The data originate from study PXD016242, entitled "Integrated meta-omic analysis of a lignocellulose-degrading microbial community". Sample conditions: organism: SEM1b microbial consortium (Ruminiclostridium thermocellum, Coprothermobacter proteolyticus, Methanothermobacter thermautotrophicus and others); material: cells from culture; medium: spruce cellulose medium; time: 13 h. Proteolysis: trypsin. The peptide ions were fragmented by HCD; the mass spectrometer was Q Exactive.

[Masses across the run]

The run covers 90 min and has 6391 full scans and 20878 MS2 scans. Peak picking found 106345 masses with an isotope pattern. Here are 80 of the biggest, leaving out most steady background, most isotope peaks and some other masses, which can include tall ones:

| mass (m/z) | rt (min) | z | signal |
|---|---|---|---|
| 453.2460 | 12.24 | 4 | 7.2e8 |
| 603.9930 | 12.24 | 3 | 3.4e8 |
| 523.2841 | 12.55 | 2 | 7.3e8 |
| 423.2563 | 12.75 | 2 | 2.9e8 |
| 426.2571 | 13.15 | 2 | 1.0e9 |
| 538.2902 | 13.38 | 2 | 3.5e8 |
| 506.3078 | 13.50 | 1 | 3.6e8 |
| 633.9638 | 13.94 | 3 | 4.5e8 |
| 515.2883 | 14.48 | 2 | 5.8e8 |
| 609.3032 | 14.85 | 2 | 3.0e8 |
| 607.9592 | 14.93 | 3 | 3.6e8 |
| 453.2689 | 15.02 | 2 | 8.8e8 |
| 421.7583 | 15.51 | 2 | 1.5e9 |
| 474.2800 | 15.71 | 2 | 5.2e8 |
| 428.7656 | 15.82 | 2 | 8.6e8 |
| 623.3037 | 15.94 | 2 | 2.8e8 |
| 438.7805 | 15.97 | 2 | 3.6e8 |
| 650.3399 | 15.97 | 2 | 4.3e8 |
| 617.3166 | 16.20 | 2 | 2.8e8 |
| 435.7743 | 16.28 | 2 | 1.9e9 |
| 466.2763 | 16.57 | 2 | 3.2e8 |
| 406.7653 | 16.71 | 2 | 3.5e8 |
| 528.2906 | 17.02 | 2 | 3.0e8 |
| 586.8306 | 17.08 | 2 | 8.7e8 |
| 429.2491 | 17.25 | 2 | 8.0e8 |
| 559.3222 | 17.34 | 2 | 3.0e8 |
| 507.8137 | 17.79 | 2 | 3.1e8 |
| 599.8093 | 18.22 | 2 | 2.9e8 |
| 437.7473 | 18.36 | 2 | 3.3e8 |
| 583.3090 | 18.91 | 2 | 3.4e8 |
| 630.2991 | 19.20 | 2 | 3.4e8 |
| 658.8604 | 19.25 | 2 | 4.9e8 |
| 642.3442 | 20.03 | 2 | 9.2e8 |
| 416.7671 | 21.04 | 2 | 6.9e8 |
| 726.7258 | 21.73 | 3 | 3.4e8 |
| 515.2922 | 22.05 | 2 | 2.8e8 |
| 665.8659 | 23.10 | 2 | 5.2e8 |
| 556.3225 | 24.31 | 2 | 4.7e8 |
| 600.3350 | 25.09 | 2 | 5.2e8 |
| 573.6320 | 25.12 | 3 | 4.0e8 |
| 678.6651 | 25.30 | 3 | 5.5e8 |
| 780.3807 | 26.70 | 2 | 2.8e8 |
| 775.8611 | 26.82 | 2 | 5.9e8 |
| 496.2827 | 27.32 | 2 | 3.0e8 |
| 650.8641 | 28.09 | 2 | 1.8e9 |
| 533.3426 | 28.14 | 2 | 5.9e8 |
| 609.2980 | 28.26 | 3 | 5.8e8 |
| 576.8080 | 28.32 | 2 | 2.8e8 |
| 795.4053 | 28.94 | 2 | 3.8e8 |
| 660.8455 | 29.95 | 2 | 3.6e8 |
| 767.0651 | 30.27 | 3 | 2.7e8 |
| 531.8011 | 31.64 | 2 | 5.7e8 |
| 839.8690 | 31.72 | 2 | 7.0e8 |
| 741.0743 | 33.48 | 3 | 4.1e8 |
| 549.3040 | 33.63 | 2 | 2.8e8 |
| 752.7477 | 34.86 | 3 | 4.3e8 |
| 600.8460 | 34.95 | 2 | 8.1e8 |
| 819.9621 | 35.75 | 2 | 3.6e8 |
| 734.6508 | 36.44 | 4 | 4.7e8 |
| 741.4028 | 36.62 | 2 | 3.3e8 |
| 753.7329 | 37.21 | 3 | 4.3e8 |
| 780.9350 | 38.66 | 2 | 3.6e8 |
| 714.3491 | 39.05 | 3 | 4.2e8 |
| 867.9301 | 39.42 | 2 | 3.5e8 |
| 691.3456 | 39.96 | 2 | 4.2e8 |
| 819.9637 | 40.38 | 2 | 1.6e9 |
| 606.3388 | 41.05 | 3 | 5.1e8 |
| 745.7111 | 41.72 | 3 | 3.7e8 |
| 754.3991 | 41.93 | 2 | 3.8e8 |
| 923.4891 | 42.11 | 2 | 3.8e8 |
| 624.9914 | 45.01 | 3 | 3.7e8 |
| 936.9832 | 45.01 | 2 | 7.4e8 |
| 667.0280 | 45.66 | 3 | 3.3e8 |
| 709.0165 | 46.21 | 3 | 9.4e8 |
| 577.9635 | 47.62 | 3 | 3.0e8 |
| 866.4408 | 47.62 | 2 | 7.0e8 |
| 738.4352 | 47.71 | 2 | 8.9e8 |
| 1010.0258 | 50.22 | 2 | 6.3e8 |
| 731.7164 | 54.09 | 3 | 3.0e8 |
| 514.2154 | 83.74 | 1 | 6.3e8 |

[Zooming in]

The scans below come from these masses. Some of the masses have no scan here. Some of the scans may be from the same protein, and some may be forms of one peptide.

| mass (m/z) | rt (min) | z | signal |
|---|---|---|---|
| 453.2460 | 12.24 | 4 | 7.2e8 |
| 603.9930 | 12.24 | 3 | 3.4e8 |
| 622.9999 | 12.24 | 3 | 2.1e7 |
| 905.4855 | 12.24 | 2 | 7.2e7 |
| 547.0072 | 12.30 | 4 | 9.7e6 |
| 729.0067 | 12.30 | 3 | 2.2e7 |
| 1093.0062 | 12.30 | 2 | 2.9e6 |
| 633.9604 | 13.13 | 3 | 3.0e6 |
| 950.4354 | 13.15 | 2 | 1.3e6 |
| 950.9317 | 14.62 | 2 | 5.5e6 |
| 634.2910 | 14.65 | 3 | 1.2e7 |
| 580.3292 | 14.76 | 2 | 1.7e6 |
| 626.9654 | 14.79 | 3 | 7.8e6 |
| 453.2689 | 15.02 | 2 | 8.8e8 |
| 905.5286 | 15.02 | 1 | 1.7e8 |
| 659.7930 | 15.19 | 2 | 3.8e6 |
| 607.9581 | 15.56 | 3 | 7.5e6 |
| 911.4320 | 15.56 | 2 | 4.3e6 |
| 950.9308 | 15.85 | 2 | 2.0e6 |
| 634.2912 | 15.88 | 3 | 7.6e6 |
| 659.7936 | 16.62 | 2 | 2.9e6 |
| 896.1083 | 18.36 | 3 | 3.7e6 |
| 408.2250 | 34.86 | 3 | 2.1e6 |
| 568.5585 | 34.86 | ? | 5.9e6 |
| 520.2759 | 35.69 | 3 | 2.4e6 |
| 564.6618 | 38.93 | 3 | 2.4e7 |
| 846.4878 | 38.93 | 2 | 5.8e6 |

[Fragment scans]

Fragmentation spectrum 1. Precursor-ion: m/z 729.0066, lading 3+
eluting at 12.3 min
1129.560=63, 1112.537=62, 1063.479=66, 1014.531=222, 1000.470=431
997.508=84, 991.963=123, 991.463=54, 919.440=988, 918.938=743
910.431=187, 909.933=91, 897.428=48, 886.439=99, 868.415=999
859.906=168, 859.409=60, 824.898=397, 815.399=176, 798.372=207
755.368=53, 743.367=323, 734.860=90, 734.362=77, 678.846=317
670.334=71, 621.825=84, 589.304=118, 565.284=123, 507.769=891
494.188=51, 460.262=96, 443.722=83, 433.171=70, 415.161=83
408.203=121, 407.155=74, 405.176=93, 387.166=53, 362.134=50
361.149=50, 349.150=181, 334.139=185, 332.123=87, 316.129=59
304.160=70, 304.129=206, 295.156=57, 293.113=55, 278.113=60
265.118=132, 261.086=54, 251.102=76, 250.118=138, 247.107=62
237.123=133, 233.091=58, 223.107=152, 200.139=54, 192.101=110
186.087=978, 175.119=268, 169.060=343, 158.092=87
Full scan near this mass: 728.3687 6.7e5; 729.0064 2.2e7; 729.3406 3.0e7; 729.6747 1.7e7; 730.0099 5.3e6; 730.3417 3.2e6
Putative peptide: ANYTSYENIDKAPEERER
Conf.: good, 90%
Close rivals: none
Identified fragments:
158.09 a2
169.06 b2-NH3
175.12 y1
186.09 b2
200.14 int(KA)
223.11 int(SY-CO)
233.09 int(SY-H2O)
237.12 int(YT-CO)
247.11 int(YT-H2O)
250.12 int(NY-CO)
251.10 int(SY)
265.12 int(YT)
278.11 int(NY)
293.11 int(YE)
295.16 y4++
304.16 y2
332.12 b3-NH3
349.15 b3
407.16 int(YEN)
408.20 y6++
433.17 b4-NH3
443.72 y7++
460.26 y3
494.19 int(SYEN)
507.77 y8++
565.28 y9++
589.30 y4
621.83 y10++
670.33 y11-NH3++
678.85 y11++
734.36 y12-H2O++
734.86 y12-NH3++
743.37 y12++
798.37 y6-NH3
815.40 y6
824.90 y13++
859.41 y14-H2O++
859.91 y14-NH3++
868.42 y14++
886.44 y7
909.93 y15-H2O++
910.43 y15-NH3++
918.94 y15++
919.44 y15++ isotope
991.46 y16-H2O++
991.96 y16-NH3++
997.51 y8-NH3
1000.47 y16++
1014.53 y8
1112.54 y9-NH3
1129.56 y9

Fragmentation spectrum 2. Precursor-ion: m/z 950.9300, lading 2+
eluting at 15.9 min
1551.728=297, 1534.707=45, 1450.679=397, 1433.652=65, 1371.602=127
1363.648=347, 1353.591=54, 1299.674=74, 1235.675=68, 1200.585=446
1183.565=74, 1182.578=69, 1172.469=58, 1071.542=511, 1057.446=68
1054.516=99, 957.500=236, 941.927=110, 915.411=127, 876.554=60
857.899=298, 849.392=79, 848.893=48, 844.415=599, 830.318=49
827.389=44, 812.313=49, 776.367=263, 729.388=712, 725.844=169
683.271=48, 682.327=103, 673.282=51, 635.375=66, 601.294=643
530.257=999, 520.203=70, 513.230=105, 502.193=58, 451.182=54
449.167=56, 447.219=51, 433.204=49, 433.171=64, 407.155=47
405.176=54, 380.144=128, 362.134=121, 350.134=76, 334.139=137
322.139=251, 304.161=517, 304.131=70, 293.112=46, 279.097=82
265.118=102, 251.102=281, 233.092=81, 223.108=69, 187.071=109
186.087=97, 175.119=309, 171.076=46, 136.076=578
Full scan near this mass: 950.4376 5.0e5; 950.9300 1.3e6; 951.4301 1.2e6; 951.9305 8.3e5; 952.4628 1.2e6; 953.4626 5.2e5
Putative peptide: AN(deam)YTSYENIDKAPEER
Conf.: firm, 99%
Close rivals: none
Identified fragments:
136.08 immonium Y
175.12 y1
187.07 b2
223.11 int(SY-CO)
233.09 int(SY-H2O)
251.10 int(SY)
265.12 int(YT)
279.10 int(N(deam)Y)
293.11 int(YE)
304.16 y2
322.14 a3
350.13 b3
362.13 int(N(deam)YT-H2O)
380.14 int(N(deam)YT)
407.16 int(YEN)
433.17 b4-H2O
433.20 y3
451.18 b4
513.23 y4-NH3
520.20 b5-H2O
530.26 y4
601.29 y5
682.33 y11++
683.27 b6-H2O
725.84 y12++
729.39 y6
776.37 y13++
812.31 b7-H2O
827.39 y7-NH3
830.32 b7
844.42 y7
848.89 y14-H2O++
849.39 y14-NH3++
857.90 y14++
915.41 y15++
941.93 precursor-H2O++
957.50 y8
1054.52 y9-NH3
1057.45 b9
1071.54 y9
1172.47 b10
1182.58 y10-H2O
1183.57 y10-NH3
1200.59 y10
1353.59 b12-H2O
1363.65 y11
1371.60 b12
1433.65 y12-NH3
1450.68 y12
1534.71 y13-NH3
1551.73 y13

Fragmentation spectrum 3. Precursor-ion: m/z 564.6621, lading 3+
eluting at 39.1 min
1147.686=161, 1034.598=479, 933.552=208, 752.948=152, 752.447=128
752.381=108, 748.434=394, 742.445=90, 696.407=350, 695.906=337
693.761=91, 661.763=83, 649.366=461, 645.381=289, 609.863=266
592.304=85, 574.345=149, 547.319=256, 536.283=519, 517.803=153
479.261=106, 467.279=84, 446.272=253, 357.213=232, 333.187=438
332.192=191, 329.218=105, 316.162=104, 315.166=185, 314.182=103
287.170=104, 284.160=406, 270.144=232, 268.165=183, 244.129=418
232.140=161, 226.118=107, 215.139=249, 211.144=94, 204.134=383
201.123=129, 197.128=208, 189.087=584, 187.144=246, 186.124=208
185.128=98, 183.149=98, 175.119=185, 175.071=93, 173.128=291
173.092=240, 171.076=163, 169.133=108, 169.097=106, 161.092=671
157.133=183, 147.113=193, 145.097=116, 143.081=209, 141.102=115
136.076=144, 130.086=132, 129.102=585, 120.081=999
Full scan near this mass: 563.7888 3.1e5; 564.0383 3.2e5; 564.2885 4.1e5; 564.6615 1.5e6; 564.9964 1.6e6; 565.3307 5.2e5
Putative peptide: TSLTAAITK(cam)VLGFQGK
Conf.: good, 90%
Close rivals: none
Identified fragments:
120.08 immonium F
129.10 y1-H2O
130.09 y1-NH3
143.08 int(AA)
145.10 int(TA-CO)
147.11 y1
157.13 int(AI-CO)
161.09 a2
171.08 b2-H2O
173.09 int(TA)
173.13 int(SL-CO)
185.13 int(AI)
186.12 y2-H2O
187.14 int(LT-CO)
189.09 b2
197.13 int(LT-H2O)
201.12 int(SL)
204.13 y2
215.14 int(LT)
226.12 int(TAA-H2O)
244.13 int(TAA)
284.16 b3-H2O
287.17 int(TK(cam))
314.18 y3-H2O
315.17 y3-NH3
332.19 y3
357.21 int(LTAA)
467.28 y8++
479.26 y4
517.80 y9++
536.28 y5
574.35 y10++
609.86 y11++
645.38 y12++
649.37 y6
695.91 y13++
696.41 y13++ isotope
748.43 y7
752.45 y14++
752.95 y14++ isotope
933.55 y8
1034.60 y9
1147.69 y10

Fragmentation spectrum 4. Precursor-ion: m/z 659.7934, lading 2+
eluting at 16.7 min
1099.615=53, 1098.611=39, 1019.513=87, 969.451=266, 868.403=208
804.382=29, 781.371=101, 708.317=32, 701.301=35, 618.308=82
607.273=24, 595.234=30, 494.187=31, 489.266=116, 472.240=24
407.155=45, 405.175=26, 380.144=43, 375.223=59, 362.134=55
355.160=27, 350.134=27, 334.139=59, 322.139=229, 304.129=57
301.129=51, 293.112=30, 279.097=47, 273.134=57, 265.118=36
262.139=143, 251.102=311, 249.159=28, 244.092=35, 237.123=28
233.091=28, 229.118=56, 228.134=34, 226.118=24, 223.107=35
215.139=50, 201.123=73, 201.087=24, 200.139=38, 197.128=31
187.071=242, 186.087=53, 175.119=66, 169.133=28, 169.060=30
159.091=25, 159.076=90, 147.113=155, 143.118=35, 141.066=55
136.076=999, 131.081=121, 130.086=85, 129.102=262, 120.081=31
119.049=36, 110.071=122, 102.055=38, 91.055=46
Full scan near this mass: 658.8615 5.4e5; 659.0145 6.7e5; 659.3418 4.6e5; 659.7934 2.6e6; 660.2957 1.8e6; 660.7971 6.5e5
Against scan 2, the neutral mass is about 582.27 Da lighter. The peaks in common include scan 2's b2 and b3. Moved by the same mass: that scan's y6 to 147.11 (y1 here), y7 to 262.14 (y2 here), y8 to 375.22 (y3 here), y9 to 489.27 (y4 here), y10 to 618.31 (y5 here).
Putative peptide: AN(deam)YTSYENIDK
Conf.: firm, 98%
Close rivals: none
Identified fragments:
102.06 immonium E
129.10 y1-H2O
130.09 y1-NH3
136.08 immonium Y
147.11 y1
159.08 a2
169.06 b2-H2O
187.07 b2
200.14 int(NI-CO)
201.12 int(ID-CO)
223.11 int(SY-CO)
228.13 int(NI)
229.12 int(ID)
233.09 int(SY-H2O)
237.12 int(YT-CO)
244.09 int(EN)
251.10 int(SY)
262.14 y2
265.12 int(YT)
279.10 int(N(deam)Y)
293.11 int(YE)
322.14 a3
350.13 b3
362.13 int(N(deam)YT-H2O)
375.22 y3
380.14 int(N(deam)YT)
407.16 int(YEN)
472.24 y4-NH3
489.27 y4
494.19 int(SYEN)
618.31 y5
781.37 y6
868.40 y7
969.45 y8

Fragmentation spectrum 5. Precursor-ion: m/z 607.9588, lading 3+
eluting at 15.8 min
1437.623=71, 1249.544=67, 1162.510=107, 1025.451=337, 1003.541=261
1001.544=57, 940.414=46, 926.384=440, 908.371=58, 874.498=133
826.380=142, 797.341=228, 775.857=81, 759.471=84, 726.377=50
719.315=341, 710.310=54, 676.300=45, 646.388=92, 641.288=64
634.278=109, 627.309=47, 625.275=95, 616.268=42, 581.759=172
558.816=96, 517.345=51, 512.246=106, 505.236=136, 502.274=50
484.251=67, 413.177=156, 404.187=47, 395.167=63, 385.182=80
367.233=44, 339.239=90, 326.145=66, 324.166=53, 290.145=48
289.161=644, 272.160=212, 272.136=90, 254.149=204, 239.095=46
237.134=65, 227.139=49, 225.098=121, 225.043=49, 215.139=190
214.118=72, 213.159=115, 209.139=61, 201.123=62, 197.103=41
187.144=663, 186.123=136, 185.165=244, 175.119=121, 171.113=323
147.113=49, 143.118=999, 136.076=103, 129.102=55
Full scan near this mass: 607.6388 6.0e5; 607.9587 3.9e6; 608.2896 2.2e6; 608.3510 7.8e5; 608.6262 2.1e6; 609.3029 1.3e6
Putative peptide: GITISTSHVEYETDNR
Conf.: firm, 99%
Close rivals: none
Identified fragments:
136.08 immonium Y
143.12 a2
171.11 b2
175.12 y1
187.14 int(IT-CO)
197.10 int(SH-CO)
201.12 int(IS)
209.14 int(HV-CO)
215.14 int(IT)
225.10 int(SH)
237.13 int(HV)
254.15 b3-H2O
272.14 y2-NH3
272.16 b3
289.16 y2
324.17 int(SHV)
326.15 int(TSH)
367.23 b4-H2O
404.19 y3
413.18 int(STSH)
505.24 y4
581.76 y9++
616.27 y5-H2O
625.28 y10++
634.28 y5
710.31 y12-H2O++
719.32 y12++
775.86 y13++
797.34 y6
826.38 y14++
908.37 y7-H2O
926.38 y7
1025.45 y8
1162.51 y9
1249.54 y10
1437.62 y12

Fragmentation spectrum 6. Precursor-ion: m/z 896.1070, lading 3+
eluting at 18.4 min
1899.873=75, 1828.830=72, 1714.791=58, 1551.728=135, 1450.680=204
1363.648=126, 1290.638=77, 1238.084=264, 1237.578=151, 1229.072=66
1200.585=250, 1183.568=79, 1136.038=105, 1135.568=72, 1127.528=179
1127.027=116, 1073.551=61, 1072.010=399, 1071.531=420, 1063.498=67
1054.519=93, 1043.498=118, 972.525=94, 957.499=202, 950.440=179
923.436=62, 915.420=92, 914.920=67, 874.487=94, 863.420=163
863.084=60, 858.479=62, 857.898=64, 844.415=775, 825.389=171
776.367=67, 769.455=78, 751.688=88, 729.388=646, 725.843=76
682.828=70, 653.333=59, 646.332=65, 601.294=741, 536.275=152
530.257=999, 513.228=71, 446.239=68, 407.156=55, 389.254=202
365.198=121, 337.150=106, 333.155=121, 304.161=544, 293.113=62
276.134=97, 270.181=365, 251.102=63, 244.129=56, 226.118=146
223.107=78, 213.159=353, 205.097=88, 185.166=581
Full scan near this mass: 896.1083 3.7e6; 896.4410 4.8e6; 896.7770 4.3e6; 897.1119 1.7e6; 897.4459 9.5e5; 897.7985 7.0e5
Against scan 2, the neutral mass is about 785.45 Da heavier. The peaks in common include scan 2's y8, y10, y11, y12, y12++, y13, y13++ and y14++. Shifted by that mass: scan 2's b2 to 972.53 (b9 here).
Putative peptide: VLGFQGK(cam)ANYTSYENIDKAPEER
Conf.: fair, 70%
Close rivals: none of these (speculative, 30%)
Identified fragments:
185.17 a2
205.10 int(GF)
213.16 b2
223.11 int(SY-CO)
244.13 int(DK)
251.10 int(SY)
270.18 b3
276.13 int(FQ)
293.11 int(YE)
304.16 y2
333.16 int(GFQ)
365.20 y6++
407.16 int(YEN)
446.24 int(LGFQ)
513.23 y4-NH3
530.26 y4
536.28 y9++
601.29 y5
653.33 b12-H2O++
725.84 y12++
729.39 y6
776.37 y13++
825.39 y21+++
844.42 y7
857.90 y14++
858.48 b8
863.08 y22+++
863.42 y22+++ isotope
914.92 y15++
915.42 y15++ isotope
950.44 y16++
957.50 y8
972.53 b9
1054.52 y9-NH3
1127.03 y19-NH3++
1127.53 y19-NH3++ isotope
1183.57 y10-NH3
1200.59 y10
1229.07 y21-NH3++
1237.58 y21++
1238.08 y21++ isotope
1363.65 y11
1450.68 y12
1551.73 y13
1714.79 y14
1828.83 y15
1899.87 y16

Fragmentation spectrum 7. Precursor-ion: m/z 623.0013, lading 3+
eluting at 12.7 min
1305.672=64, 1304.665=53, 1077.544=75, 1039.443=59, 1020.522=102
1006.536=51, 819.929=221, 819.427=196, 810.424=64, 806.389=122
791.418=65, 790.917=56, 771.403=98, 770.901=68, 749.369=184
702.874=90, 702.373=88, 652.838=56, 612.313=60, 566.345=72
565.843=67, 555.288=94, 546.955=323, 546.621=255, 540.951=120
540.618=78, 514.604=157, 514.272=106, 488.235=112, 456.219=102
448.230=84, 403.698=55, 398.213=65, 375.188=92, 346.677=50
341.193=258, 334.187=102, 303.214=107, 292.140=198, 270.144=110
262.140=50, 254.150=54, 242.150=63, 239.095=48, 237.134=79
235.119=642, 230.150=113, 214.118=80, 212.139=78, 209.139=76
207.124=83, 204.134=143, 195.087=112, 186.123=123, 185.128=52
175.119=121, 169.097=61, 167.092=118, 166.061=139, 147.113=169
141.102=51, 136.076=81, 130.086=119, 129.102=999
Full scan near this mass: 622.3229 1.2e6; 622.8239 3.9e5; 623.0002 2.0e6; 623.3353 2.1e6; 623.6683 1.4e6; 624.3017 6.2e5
Putative peptide: TKPHVNIGTIGH(cam)VDHGK
Conf.: fair, 75%
Close rivals: none of these (speculative, 25%)
Identified fragments:
129.10 y1-H2O
130.09 y1-NH3
147.11 y1
186.12 y2-H2O
204.13 y2
212.14 b2-H2O
230.15 b2
334.19 int(PHV)
341.19 y3
375.19 y6++
403.70 y7++
448.23 int(PHVN)
456.22 y4
514.27 y14+++
514.60 y14+++ isotope
546.62 y15+++
546.96 y15+++ isotope
555.29 y5
652.84 y12++
702.37 y13++
702.87 y13++ isotope
749.37 y6
770.90 y14++
771.40 y14++ isotope
806.39 y7
810.42 y15-H2O++
819.43 y15++
819.93 y15++ isotope
1020.52 y9
1077.54 y10
1304.67 y12
1305.67 y12 isotope

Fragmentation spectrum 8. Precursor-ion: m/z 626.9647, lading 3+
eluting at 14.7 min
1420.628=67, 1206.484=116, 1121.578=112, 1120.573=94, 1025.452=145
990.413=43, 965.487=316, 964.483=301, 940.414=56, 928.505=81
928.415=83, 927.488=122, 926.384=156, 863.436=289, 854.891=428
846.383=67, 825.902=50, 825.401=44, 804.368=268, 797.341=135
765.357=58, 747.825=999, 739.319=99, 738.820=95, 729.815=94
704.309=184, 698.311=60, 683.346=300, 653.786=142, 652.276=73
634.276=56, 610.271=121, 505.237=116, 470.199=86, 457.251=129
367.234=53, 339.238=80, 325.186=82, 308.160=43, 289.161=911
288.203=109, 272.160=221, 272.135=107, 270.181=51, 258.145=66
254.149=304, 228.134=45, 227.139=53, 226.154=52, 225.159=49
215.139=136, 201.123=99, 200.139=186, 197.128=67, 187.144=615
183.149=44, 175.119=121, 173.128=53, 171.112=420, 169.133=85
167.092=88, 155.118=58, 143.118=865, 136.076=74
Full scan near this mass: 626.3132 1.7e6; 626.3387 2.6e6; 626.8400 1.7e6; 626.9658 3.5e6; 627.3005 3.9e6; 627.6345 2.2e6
Against scan 5, the neutral mass is about 57.02 Da heavier. The peaks in common include that scan's b3, y1, y2, y4, y5, y6, y7 and y8. Shifted by that mass, divided by the ion's charge: that scan's y9++ to 610.27, y10++ to 653.79, y12++ to 747.83, y13++ to 804.37, y14++ to 854.89.
Putative peptide: GITISTSH(cam)VEYETDNR
Conf.: fair, 75%
Close rivals: none of these (speculative, 25%)
Identified fragments:
136.08 immonium Y
143.12 a2
171.11 b2
173.13 int(IS-CO)
175.12 y1
187.14 int(IT-CO)
197.13 int(IT-H2O)
201.12 int(IS)
215.14 int(IT)
254.15 b3-H2O
272.14 y2-NH3
272.16 b3
289.16 y2
367.23 b4-H2O
470.20 int(STSH(cam))
505.24 y4
610.27 y9++
634.28 y5
653.79 y10++
704.31 y11++
738.82 y12-H2O++
739.32 y12-NH3++
747.83 y12++
797.34 y6
804.37 y13++
846.38 y14-NH3++
854.89 y14++
926.38 y7
1025.45 y8

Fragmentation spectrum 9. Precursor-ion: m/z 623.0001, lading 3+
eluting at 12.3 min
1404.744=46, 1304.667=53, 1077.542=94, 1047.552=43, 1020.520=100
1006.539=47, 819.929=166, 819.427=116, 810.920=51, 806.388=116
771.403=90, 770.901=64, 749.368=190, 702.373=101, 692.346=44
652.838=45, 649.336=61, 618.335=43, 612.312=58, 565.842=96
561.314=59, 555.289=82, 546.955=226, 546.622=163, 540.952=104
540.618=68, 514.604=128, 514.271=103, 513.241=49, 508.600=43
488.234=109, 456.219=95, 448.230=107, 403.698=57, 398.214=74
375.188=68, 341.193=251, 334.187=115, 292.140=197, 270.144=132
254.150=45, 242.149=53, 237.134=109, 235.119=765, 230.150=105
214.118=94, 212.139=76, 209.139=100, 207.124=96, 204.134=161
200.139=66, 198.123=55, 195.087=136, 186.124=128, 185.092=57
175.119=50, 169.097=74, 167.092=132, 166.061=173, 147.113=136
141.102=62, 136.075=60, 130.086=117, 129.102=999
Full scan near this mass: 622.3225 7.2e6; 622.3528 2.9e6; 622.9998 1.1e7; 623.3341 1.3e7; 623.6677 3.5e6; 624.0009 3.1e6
Putative peptide: TKPHVNIGTIGH(cam)VDHGK
Conf.: tentative, 55%
Close rivals: TKPHVNIGTIGHVDH(cam)GK (speculative, 15%); none of these (speculative, 30%)
Identified fragments, taking the likeliest candidate:
129.10 y1-H2O
130.09 y1-NH3
147.11 y1
186.12 y2-H2O
204.13 y2
212.14 b2-H2O
230.15 b2
334.19 int(PHV)
341.19 y3
375.19 y6++
403.70 y7++
448.23 int(PHVN)
456.22 y4
514.27 y14+++
514.60 y14+++ isotope
546.62 y15+++
546.96 y15+++ isotope
555.29 y5
561.31 int(PHVNI)
618.34 int(PHVNIG)
652.84 y12++
702.37 y13++
749.37 y6
770.90 y14++
771.40 y14++ isotope
806.39 y7
810.92 y15-NH3++
819.43 y15++
819.93 y15++ isotope
1020.52 y9
1077.54 y10
1304.67 y12

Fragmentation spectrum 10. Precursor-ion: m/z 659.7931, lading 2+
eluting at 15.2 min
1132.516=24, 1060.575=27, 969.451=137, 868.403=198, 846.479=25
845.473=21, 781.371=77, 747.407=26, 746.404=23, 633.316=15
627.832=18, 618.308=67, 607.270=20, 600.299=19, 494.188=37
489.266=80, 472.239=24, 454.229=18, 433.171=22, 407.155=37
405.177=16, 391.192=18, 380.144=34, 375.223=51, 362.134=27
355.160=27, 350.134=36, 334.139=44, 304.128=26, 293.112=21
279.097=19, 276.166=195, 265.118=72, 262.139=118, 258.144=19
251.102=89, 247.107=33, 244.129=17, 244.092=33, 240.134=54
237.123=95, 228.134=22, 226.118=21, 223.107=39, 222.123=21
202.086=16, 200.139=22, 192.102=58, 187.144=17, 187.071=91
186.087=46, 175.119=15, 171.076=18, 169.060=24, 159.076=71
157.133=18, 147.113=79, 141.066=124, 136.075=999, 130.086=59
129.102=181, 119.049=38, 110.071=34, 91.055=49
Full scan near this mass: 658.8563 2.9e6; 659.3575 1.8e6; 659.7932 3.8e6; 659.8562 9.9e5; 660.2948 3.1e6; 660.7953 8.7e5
The same precursor as scan 4. The peaks in common include scan 4's y1, y2, y3, y4, y5, y6, y7 and y8.
Putative peptide: AN(deam)YTSYENIDK
Conf.: firm, 98%
Close rivals: none
Identified fragments:
129.10 y1-H2O
130.09 y1-NH3
136.08 immonium Y
147.11 y1
159.08 a2
169.06 b2-H2O
187.07 b2
200.14 int(NI-CO)
223.11 int(SY-CO)
228.13 int(NI)
237.12 int(YT-CO)
244.09 int(EN)
244.13 y2-H2O
247.11 int(YT-H2O)
251.10 int(SY)
262.14 y2
265.12 int(YT)
279.10 int(N(deam)Y)
293.11 int(YE)
350.13 b3
362.13 int(N(deam)YT-H2O)
375.22 y3
380.14 int(N(deam)YT)
391.19 y6++
407.16 int(YEN)
433.17 b4-H2O
472.24 y4-NH3
489.27 y4
494.19 int(SYEN)
600.30 y5-H2O
618.31 y5
781.37 y6
868.40 y7
969.45 y8
1132.52 y9

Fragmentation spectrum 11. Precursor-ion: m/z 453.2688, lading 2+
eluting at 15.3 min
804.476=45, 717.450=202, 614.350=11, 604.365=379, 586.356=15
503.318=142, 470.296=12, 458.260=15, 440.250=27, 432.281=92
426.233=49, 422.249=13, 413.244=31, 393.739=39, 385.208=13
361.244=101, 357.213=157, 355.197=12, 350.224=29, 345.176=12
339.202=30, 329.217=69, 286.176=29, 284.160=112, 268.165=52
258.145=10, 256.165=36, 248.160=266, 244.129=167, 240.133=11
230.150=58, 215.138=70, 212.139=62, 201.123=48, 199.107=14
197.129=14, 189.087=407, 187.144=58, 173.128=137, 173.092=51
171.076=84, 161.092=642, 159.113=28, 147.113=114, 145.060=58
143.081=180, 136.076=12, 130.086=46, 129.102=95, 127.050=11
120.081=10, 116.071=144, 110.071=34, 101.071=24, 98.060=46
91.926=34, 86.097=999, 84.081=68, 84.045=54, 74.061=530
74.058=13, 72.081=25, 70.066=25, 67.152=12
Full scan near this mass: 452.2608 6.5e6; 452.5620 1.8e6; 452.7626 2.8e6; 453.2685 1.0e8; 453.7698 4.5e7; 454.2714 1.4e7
Compared with scan 3, the neutral mass is about 786.44 Da lighter. Recurring here: scan 3's b2 and y1. Moved by the same mass: scan 3's y9 to 248.16 (y2 here), y10 to 361.24 (y3 here).
Putative peptide: TSLTAAITK
Conf.: firm, 99%
Close rivals: none
Identified fragments:
74.06 a1
84.08 immonium K-NH3
86.10 immonium L/I
129.10 y1-H2O
130.09 y1-NH3
143.08 int(AA)
147.11 y1
161.09 a2
171.08 b2-H2O
173.09 int(TA)
173.13 int(SL-CO)
187.14 int(LT-CO)
189.09 b2
197.13 int(LT-H2O)
201.12 int(SL)
215.14 int(LT)
230.15 y2-H2O
244.13 int(TAA)
248.16 y2
256.17 int(AAI)
268.17 int(LTA-H2O)
284.16 b3-H2O
286.18 int(LTA)
350.22 y7-H2O++
357.21 int(LTAA)
361.24 y3
385.21 b4-H2O
393.74 y8-H2O++
432.28 y4
503.32 y5
586.36 y6-H2O
604.37 y6
717.45 y7
804.48 y8

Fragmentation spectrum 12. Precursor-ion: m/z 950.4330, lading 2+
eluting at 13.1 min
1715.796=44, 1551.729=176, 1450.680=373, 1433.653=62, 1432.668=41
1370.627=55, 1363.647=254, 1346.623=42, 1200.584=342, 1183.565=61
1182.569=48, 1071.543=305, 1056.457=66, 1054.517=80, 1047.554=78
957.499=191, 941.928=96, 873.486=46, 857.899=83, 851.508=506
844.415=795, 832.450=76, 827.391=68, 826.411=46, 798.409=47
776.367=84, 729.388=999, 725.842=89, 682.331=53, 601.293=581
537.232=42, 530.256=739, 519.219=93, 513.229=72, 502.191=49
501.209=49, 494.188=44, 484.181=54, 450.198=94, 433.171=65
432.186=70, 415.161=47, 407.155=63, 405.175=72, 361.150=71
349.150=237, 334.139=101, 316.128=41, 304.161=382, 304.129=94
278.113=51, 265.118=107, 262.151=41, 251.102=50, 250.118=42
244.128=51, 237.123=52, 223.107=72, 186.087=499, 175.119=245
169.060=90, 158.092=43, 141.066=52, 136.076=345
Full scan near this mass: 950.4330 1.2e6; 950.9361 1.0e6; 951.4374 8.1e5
Compared with scan 2, this peptide measures about 0.99 Da lighter. Shared peaks include that scan's y10, y11, y11++, y12, y12++, y13, y13++ and y14++. Moved by the same mass: scan 2's b3 to 349.15, b4 to 450.20, b9 to 1056.46, b12 to 1370.63.
Putative peptide: ANYTSYENIDKAPEER
Conf.: good, 90%
Close rivals: none
Identified fragments:
136.08 immonium Y
158.09 a2
169.06 b2-NH3
175.12 y1
186.09 b2
223.11 int(SY-CO)
237.12 int(YT-CO)
244.13 int(DK)
250.12 int(NY-CO)
251.10 int(SY)
265.12 int(YT)
278.11 int(NY)
304.16 y2
349.15 b3
407.16 int(YEN)
432.19 b4-H2O
433.17 b4-NH3
450.20 b4
494.19 int(SYEN)
513.23 y4-NH3
519.22 b5-H2O
530.26 y4
537.23 b5
601.29 y5
682.33 y11++
725.84 y12++
729.39 y6
776.37 y13++
826.41 y7-H2O
827.39 y7-NH3
844.42 y7
857.90 y14++
941.93 precursor-NH3++
957.50 y8
1054.52 y9-NH3
1056.46 b9
1071.54 y9
1182.57 y10-H2O
1183.57 y10-NH3
1200.58 y10
1346.62 y11-NH3
1363.65 y11
1370.63 b12
1432.67 y12-H2O
1433.65 y12-NH3
1450.68 y12
1551.73 y13

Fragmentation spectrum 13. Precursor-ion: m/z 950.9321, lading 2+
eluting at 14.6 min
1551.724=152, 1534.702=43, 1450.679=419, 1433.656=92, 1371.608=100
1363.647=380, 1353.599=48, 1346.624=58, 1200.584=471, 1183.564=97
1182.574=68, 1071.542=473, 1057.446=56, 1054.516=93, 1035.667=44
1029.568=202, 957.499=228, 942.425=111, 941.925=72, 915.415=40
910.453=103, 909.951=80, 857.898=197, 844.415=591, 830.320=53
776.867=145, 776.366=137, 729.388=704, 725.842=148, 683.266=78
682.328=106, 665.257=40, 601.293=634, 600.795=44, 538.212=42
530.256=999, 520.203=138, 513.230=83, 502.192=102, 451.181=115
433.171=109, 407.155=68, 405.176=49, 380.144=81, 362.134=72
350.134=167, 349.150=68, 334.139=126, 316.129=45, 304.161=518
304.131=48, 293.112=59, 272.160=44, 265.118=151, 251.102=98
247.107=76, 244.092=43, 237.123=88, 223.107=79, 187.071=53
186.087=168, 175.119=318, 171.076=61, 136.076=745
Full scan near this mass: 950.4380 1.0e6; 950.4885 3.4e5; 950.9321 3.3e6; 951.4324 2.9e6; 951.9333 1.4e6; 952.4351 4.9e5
The same precursor as scan 2. Recurring here: that scan's y11, y11++, y12, y12++, y13, y13++, y14++ and y15++.
Putative peptide: AN(deam)YTSYENIDKAPEER
Conf.: firm, 98%
Close rivals: none
Identified fragments:
136.08 immonium Y
175.12 y1
187.07 b2
223.11 int(SY-CO)
237.12 int(YT-CO)
244.09 int(EN)
247.11 int(YT-H2O)
251.10 int(SY)
265.12 int(YT)
293.11 int(YE)
304.16 y2
350.13 b3
362.13 int(N(deam)YT-H2O)
380.14 int(N(deam)YT)
407.16 int(YEN)
433.17 b4-H2O
451.18 b4
513.23 y4-NH3
520.20 b5-H2O
530.26 y4
538.21 b5
600.80 y10++
601.29 y5
682.33 y11++
683.27 b6-H2O
725.84 y12++
729.39 y6
776.37 y13++
776.87 y13++ isotope
830.32 b7
844.42 y7
857.90 y14++
915.42 y15++
941.93 precursor-H2O++
942.43 precursor-NH3++
957.50 y8
1054.52 y9-NH3
1057.45 b9
1071.54 y9
1182.57 y10-H2O
1183.56 y10-NH3
1200.58 y10
1346.62 y11-NH3
1353.60 b12-H2O
1363.65 y11
1371.61 b12
1433.66 y12-NH3
1450.68 y12
1534.70 y13-NH3
1551.72 y13

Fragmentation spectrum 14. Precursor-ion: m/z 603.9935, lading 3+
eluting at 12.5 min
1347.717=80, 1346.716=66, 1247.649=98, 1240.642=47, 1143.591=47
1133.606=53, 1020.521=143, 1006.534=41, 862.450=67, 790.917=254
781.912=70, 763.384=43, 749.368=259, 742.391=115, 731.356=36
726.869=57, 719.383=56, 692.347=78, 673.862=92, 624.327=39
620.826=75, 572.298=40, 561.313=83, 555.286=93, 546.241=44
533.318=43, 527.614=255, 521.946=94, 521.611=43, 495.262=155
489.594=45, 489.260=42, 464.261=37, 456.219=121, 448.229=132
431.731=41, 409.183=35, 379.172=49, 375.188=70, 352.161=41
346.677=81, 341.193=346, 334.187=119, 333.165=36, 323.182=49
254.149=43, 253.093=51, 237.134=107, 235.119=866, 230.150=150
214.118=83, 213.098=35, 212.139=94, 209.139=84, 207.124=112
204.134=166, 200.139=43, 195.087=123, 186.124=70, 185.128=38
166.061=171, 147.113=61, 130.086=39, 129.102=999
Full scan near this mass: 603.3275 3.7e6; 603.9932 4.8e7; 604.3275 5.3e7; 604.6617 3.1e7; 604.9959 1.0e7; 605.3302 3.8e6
Putative peptide: TKPHVNIGTIGHVDHGK
Conf.: firm, 99%
Close rivals: none
Identified fragments:
129.10 y1-H2O
130.09 y1-NH3
147.11 y1
186.12 y2-H2O
204.13 y2
212.14 b2-H2O
230.15 b2
323.18 y3-H2O
334.19 int(PHV)
341.19 y3
346.68 y6++
352.16 int(HVD)
375.19 y7++
409.18 int(GHVD)
431.73 y8++
448.23 int(PHVN)
456.22 y4
464.26 b4
495.26 y14+++
527.61 y15+++
555.29 y5
561.31 int(PHVNI)
624.33 y12++
673.86 y13++
692.35 y6
731.36 y7-H2O
742.39 y14++
749.37 y7
781.91 y15-H2O++
790.92 y15++
862.45 y8
1020.52 y10
1133.61 y11
1247.65 y12
1346.72 y13
1347.72 y13 isotope

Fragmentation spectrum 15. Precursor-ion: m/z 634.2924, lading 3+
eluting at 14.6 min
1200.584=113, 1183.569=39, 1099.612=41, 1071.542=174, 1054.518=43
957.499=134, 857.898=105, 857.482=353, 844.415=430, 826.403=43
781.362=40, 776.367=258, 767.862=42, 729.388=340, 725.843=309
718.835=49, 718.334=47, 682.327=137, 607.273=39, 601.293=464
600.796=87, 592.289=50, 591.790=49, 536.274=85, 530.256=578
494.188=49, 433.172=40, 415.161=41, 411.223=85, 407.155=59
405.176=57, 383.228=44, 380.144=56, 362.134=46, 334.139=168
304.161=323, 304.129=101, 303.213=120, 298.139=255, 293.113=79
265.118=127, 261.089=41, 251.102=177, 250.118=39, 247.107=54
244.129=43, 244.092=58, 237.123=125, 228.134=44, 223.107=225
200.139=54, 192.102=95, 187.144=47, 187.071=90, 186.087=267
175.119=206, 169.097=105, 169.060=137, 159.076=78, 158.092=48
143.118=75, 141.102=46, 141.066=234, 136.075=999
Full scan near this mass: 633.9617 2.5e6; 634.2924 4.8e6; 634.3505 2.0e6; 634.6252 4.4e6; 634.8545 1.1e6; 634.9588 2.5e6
Putative peptide: ANYTSYENIDKAPEER at M+1
Conf.: fair, 65%
Close rivals: AN(deam)YTSYENIDKAPEER (speculative, 25%)
Identified fragments, taking the likeliest candidate:
136.08 immonium Y
141.10 int(AP-CO)
158.09 a2
169.06 b2-NH3
169.10 int(AP)
175.12 y1
186.09 b2
200.14 int(KA)
223.11 int(SY-CO)
228.13 int(NI)
237.12 int(YT-CO)
244.09 int(EN)
244.13 int(DK)
247.11 int(YT-H2O)
251.10 int(SY)
265.12 int(YT)
293.11 int(YE)
298.14 int(APE)
304.16 y2
362.13 int(SYE-H2O)
380.14 int(SYE)
407.16 int(YEN)
433.17 b4-NH3
494.19 int(SYEN)
530.26 y4
536.27 y9++
591.79 y10-H2O++
592.29 y10-H2O++ isotope
600.80 y10++
601.29 y5
682.33 y11++
725.84 y12++
729.39 y6
776.37 y13++
826.40 y7-H2O
844.42 y7
857.90 y14++
957.50 y8
1054.52 y9-NH3
1071.54 y9
1200.58 y10

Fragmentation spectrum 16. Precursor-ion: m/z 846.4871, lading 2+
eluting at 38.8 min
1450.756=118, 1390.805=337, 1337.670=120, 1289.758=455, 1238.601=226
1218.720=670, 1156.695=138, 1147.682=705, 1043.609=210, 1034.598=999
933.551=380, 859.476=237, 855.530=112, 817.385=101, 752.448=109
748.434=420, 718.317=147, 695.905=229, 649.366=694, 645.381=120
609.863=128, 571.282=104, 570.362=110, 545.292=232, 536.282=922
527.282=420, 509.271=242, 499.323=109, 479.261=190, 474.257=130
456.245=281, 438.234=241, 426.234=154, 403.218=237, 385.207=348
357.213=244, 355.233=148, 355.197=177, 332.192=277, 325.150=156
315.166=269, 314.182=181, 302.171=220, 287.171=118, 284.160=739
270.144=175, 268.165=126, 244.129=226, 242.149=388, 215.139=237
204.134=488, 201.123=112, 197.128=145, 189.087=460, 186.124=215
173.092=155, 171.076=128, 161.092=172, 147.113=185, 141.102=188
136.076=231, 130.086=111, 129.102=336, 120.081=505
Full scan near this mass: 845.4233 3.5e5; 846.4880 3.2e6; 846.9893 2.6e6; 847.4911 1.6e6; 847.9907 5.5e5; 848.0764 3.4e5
Same neutral mass as scan 3, at another charge and at about the same time. Shared peaks include that scan's y7, y8, y9, y10, y11++, y12++, y13++ and y14++.
Putative peptide: TSLTAAITK(cam)VLGFQGK
Conf.: good, 90%
Close rivals: none
Identified fragments:
120.08 immonium F
129.10 y1-H2O
130.09 y1-NH3
147.11 y1
161.09 a2
171.08 b2-H2O
173.09 int(TA)
186.12 y2-H2O
189.09 b2
197.13 int(LT-H2O)
201.12 int(SL)
204.13 y2
215.14 int(LT)
244.13 int(TAA)
284.16 b3-H2O
287.17 int(TK(cam))
302.17 b3
314.18 y3-H2O
315.17 y3-NH3
332.19 y3
357.21 int(LTAA)
385.21 b4-H2O
403.22 b4
456.25 b5-H2O
474.26 b5
479.26 y4
499.32 int(ITK(cam)V)
527.28 b6-H2O
536.28 y5
545.29 b6
609.86 y11++
645.38 y12++
649.37 y6
695.91 y13++
748.43 y7
752.45 y14++
933.55 y8
1034.60 y9
1043.61 b10
1147.68 y10
1156.70 b11
1218.72 y11
1289.76 y12
1390.81 y13

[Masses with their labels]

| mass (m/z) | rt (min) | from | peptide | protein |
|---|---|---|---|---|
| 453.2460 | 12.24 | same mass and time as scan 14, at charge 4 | TKPHVNIGTIGHVDHGK | tuf |
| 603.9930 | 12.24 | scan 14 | TKPHVNIGTIGHVDHGK | tuf |
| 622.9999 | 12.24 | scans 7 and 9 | TKPHVNIGTIGH(cam)VDHGK (uncertain) | tuf, if the peptide is right |
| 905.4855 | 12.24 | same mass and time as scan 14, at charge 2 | TKPHVNIGTIGHVDHGK | tuf |
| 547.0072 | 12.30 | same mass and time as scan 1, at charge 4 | ANYTSYENIDKAPEERER | tuf |
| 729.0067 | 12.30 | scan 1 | ANYTSYENIDKAPEERER | tuf |
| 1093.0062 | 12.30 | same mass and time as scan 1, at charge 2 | ANYTSYENIDKAPEERER | tuf |
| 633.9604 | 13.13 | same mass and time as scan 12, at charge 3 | ANYTSYENIDKAPEER | tuf |
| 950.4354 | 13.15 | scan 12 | ANYTSYENIDKAPEER | tuf |
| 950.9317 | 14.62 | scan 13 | AN(deam)YTSYENIDKAPEER | tuf |
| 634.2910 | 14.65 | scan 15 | ANYTSYENIDKAPEER at M+1 (uncertain) | tuf |
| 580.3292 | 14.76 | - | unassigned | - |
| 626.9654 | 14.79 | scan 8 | GITISTSH(cam)VEYETDNR (uncertain) | tuf, if the peptide is right |
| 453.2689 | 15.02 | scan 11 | TSLTAAITK | tuf |
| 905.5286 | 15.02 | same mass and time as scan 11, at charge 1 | TSLTAAITK | tuf |
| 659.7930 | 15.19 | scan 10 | AN(deam)YTSYENIDK | tuf |
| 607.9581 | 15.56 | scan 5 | GITISTSHVEYETDNR | tuf |
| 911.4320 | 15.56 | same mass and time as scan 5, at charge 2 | GITISTSHVEYETDNR | tuf |
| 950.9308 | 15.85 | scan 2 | AN(deam)YTSYENIDKAPEER | tuf |
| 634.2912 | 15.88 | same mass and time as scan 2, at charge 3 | AN(deam)YTSYENIDKAPEER | tuf |
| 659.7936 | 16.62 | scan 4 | AN(deam)YTSYENIDK | tuf |
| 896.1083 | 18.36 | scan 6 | VLGFQGK(cam)ANYTSYENIDKAPEER (uncertain) | tuf, if the peptide is right |
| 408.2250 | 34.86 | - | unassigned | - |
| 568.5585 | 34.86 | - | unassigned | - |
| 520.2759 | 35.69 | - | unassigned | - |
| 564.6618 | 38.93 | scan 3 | TSLTAAITK(cam)VLGFQGK | tuf |
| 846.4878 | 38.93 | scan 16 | TSLTAAITK(cam)VLGFQGK | tuf |

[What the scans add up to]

- Scans 1, 2, 3, 4, 5, 10, 11, 12, 13, 14, 15 and 16: 7 peptides of Elongation factor Tu (tuf, A3DJ00, Acetivibrio thermocellus). These scans cover residues 9-75 of its 400 residues. Scans 6, 7, 8 and 9 may belong here too.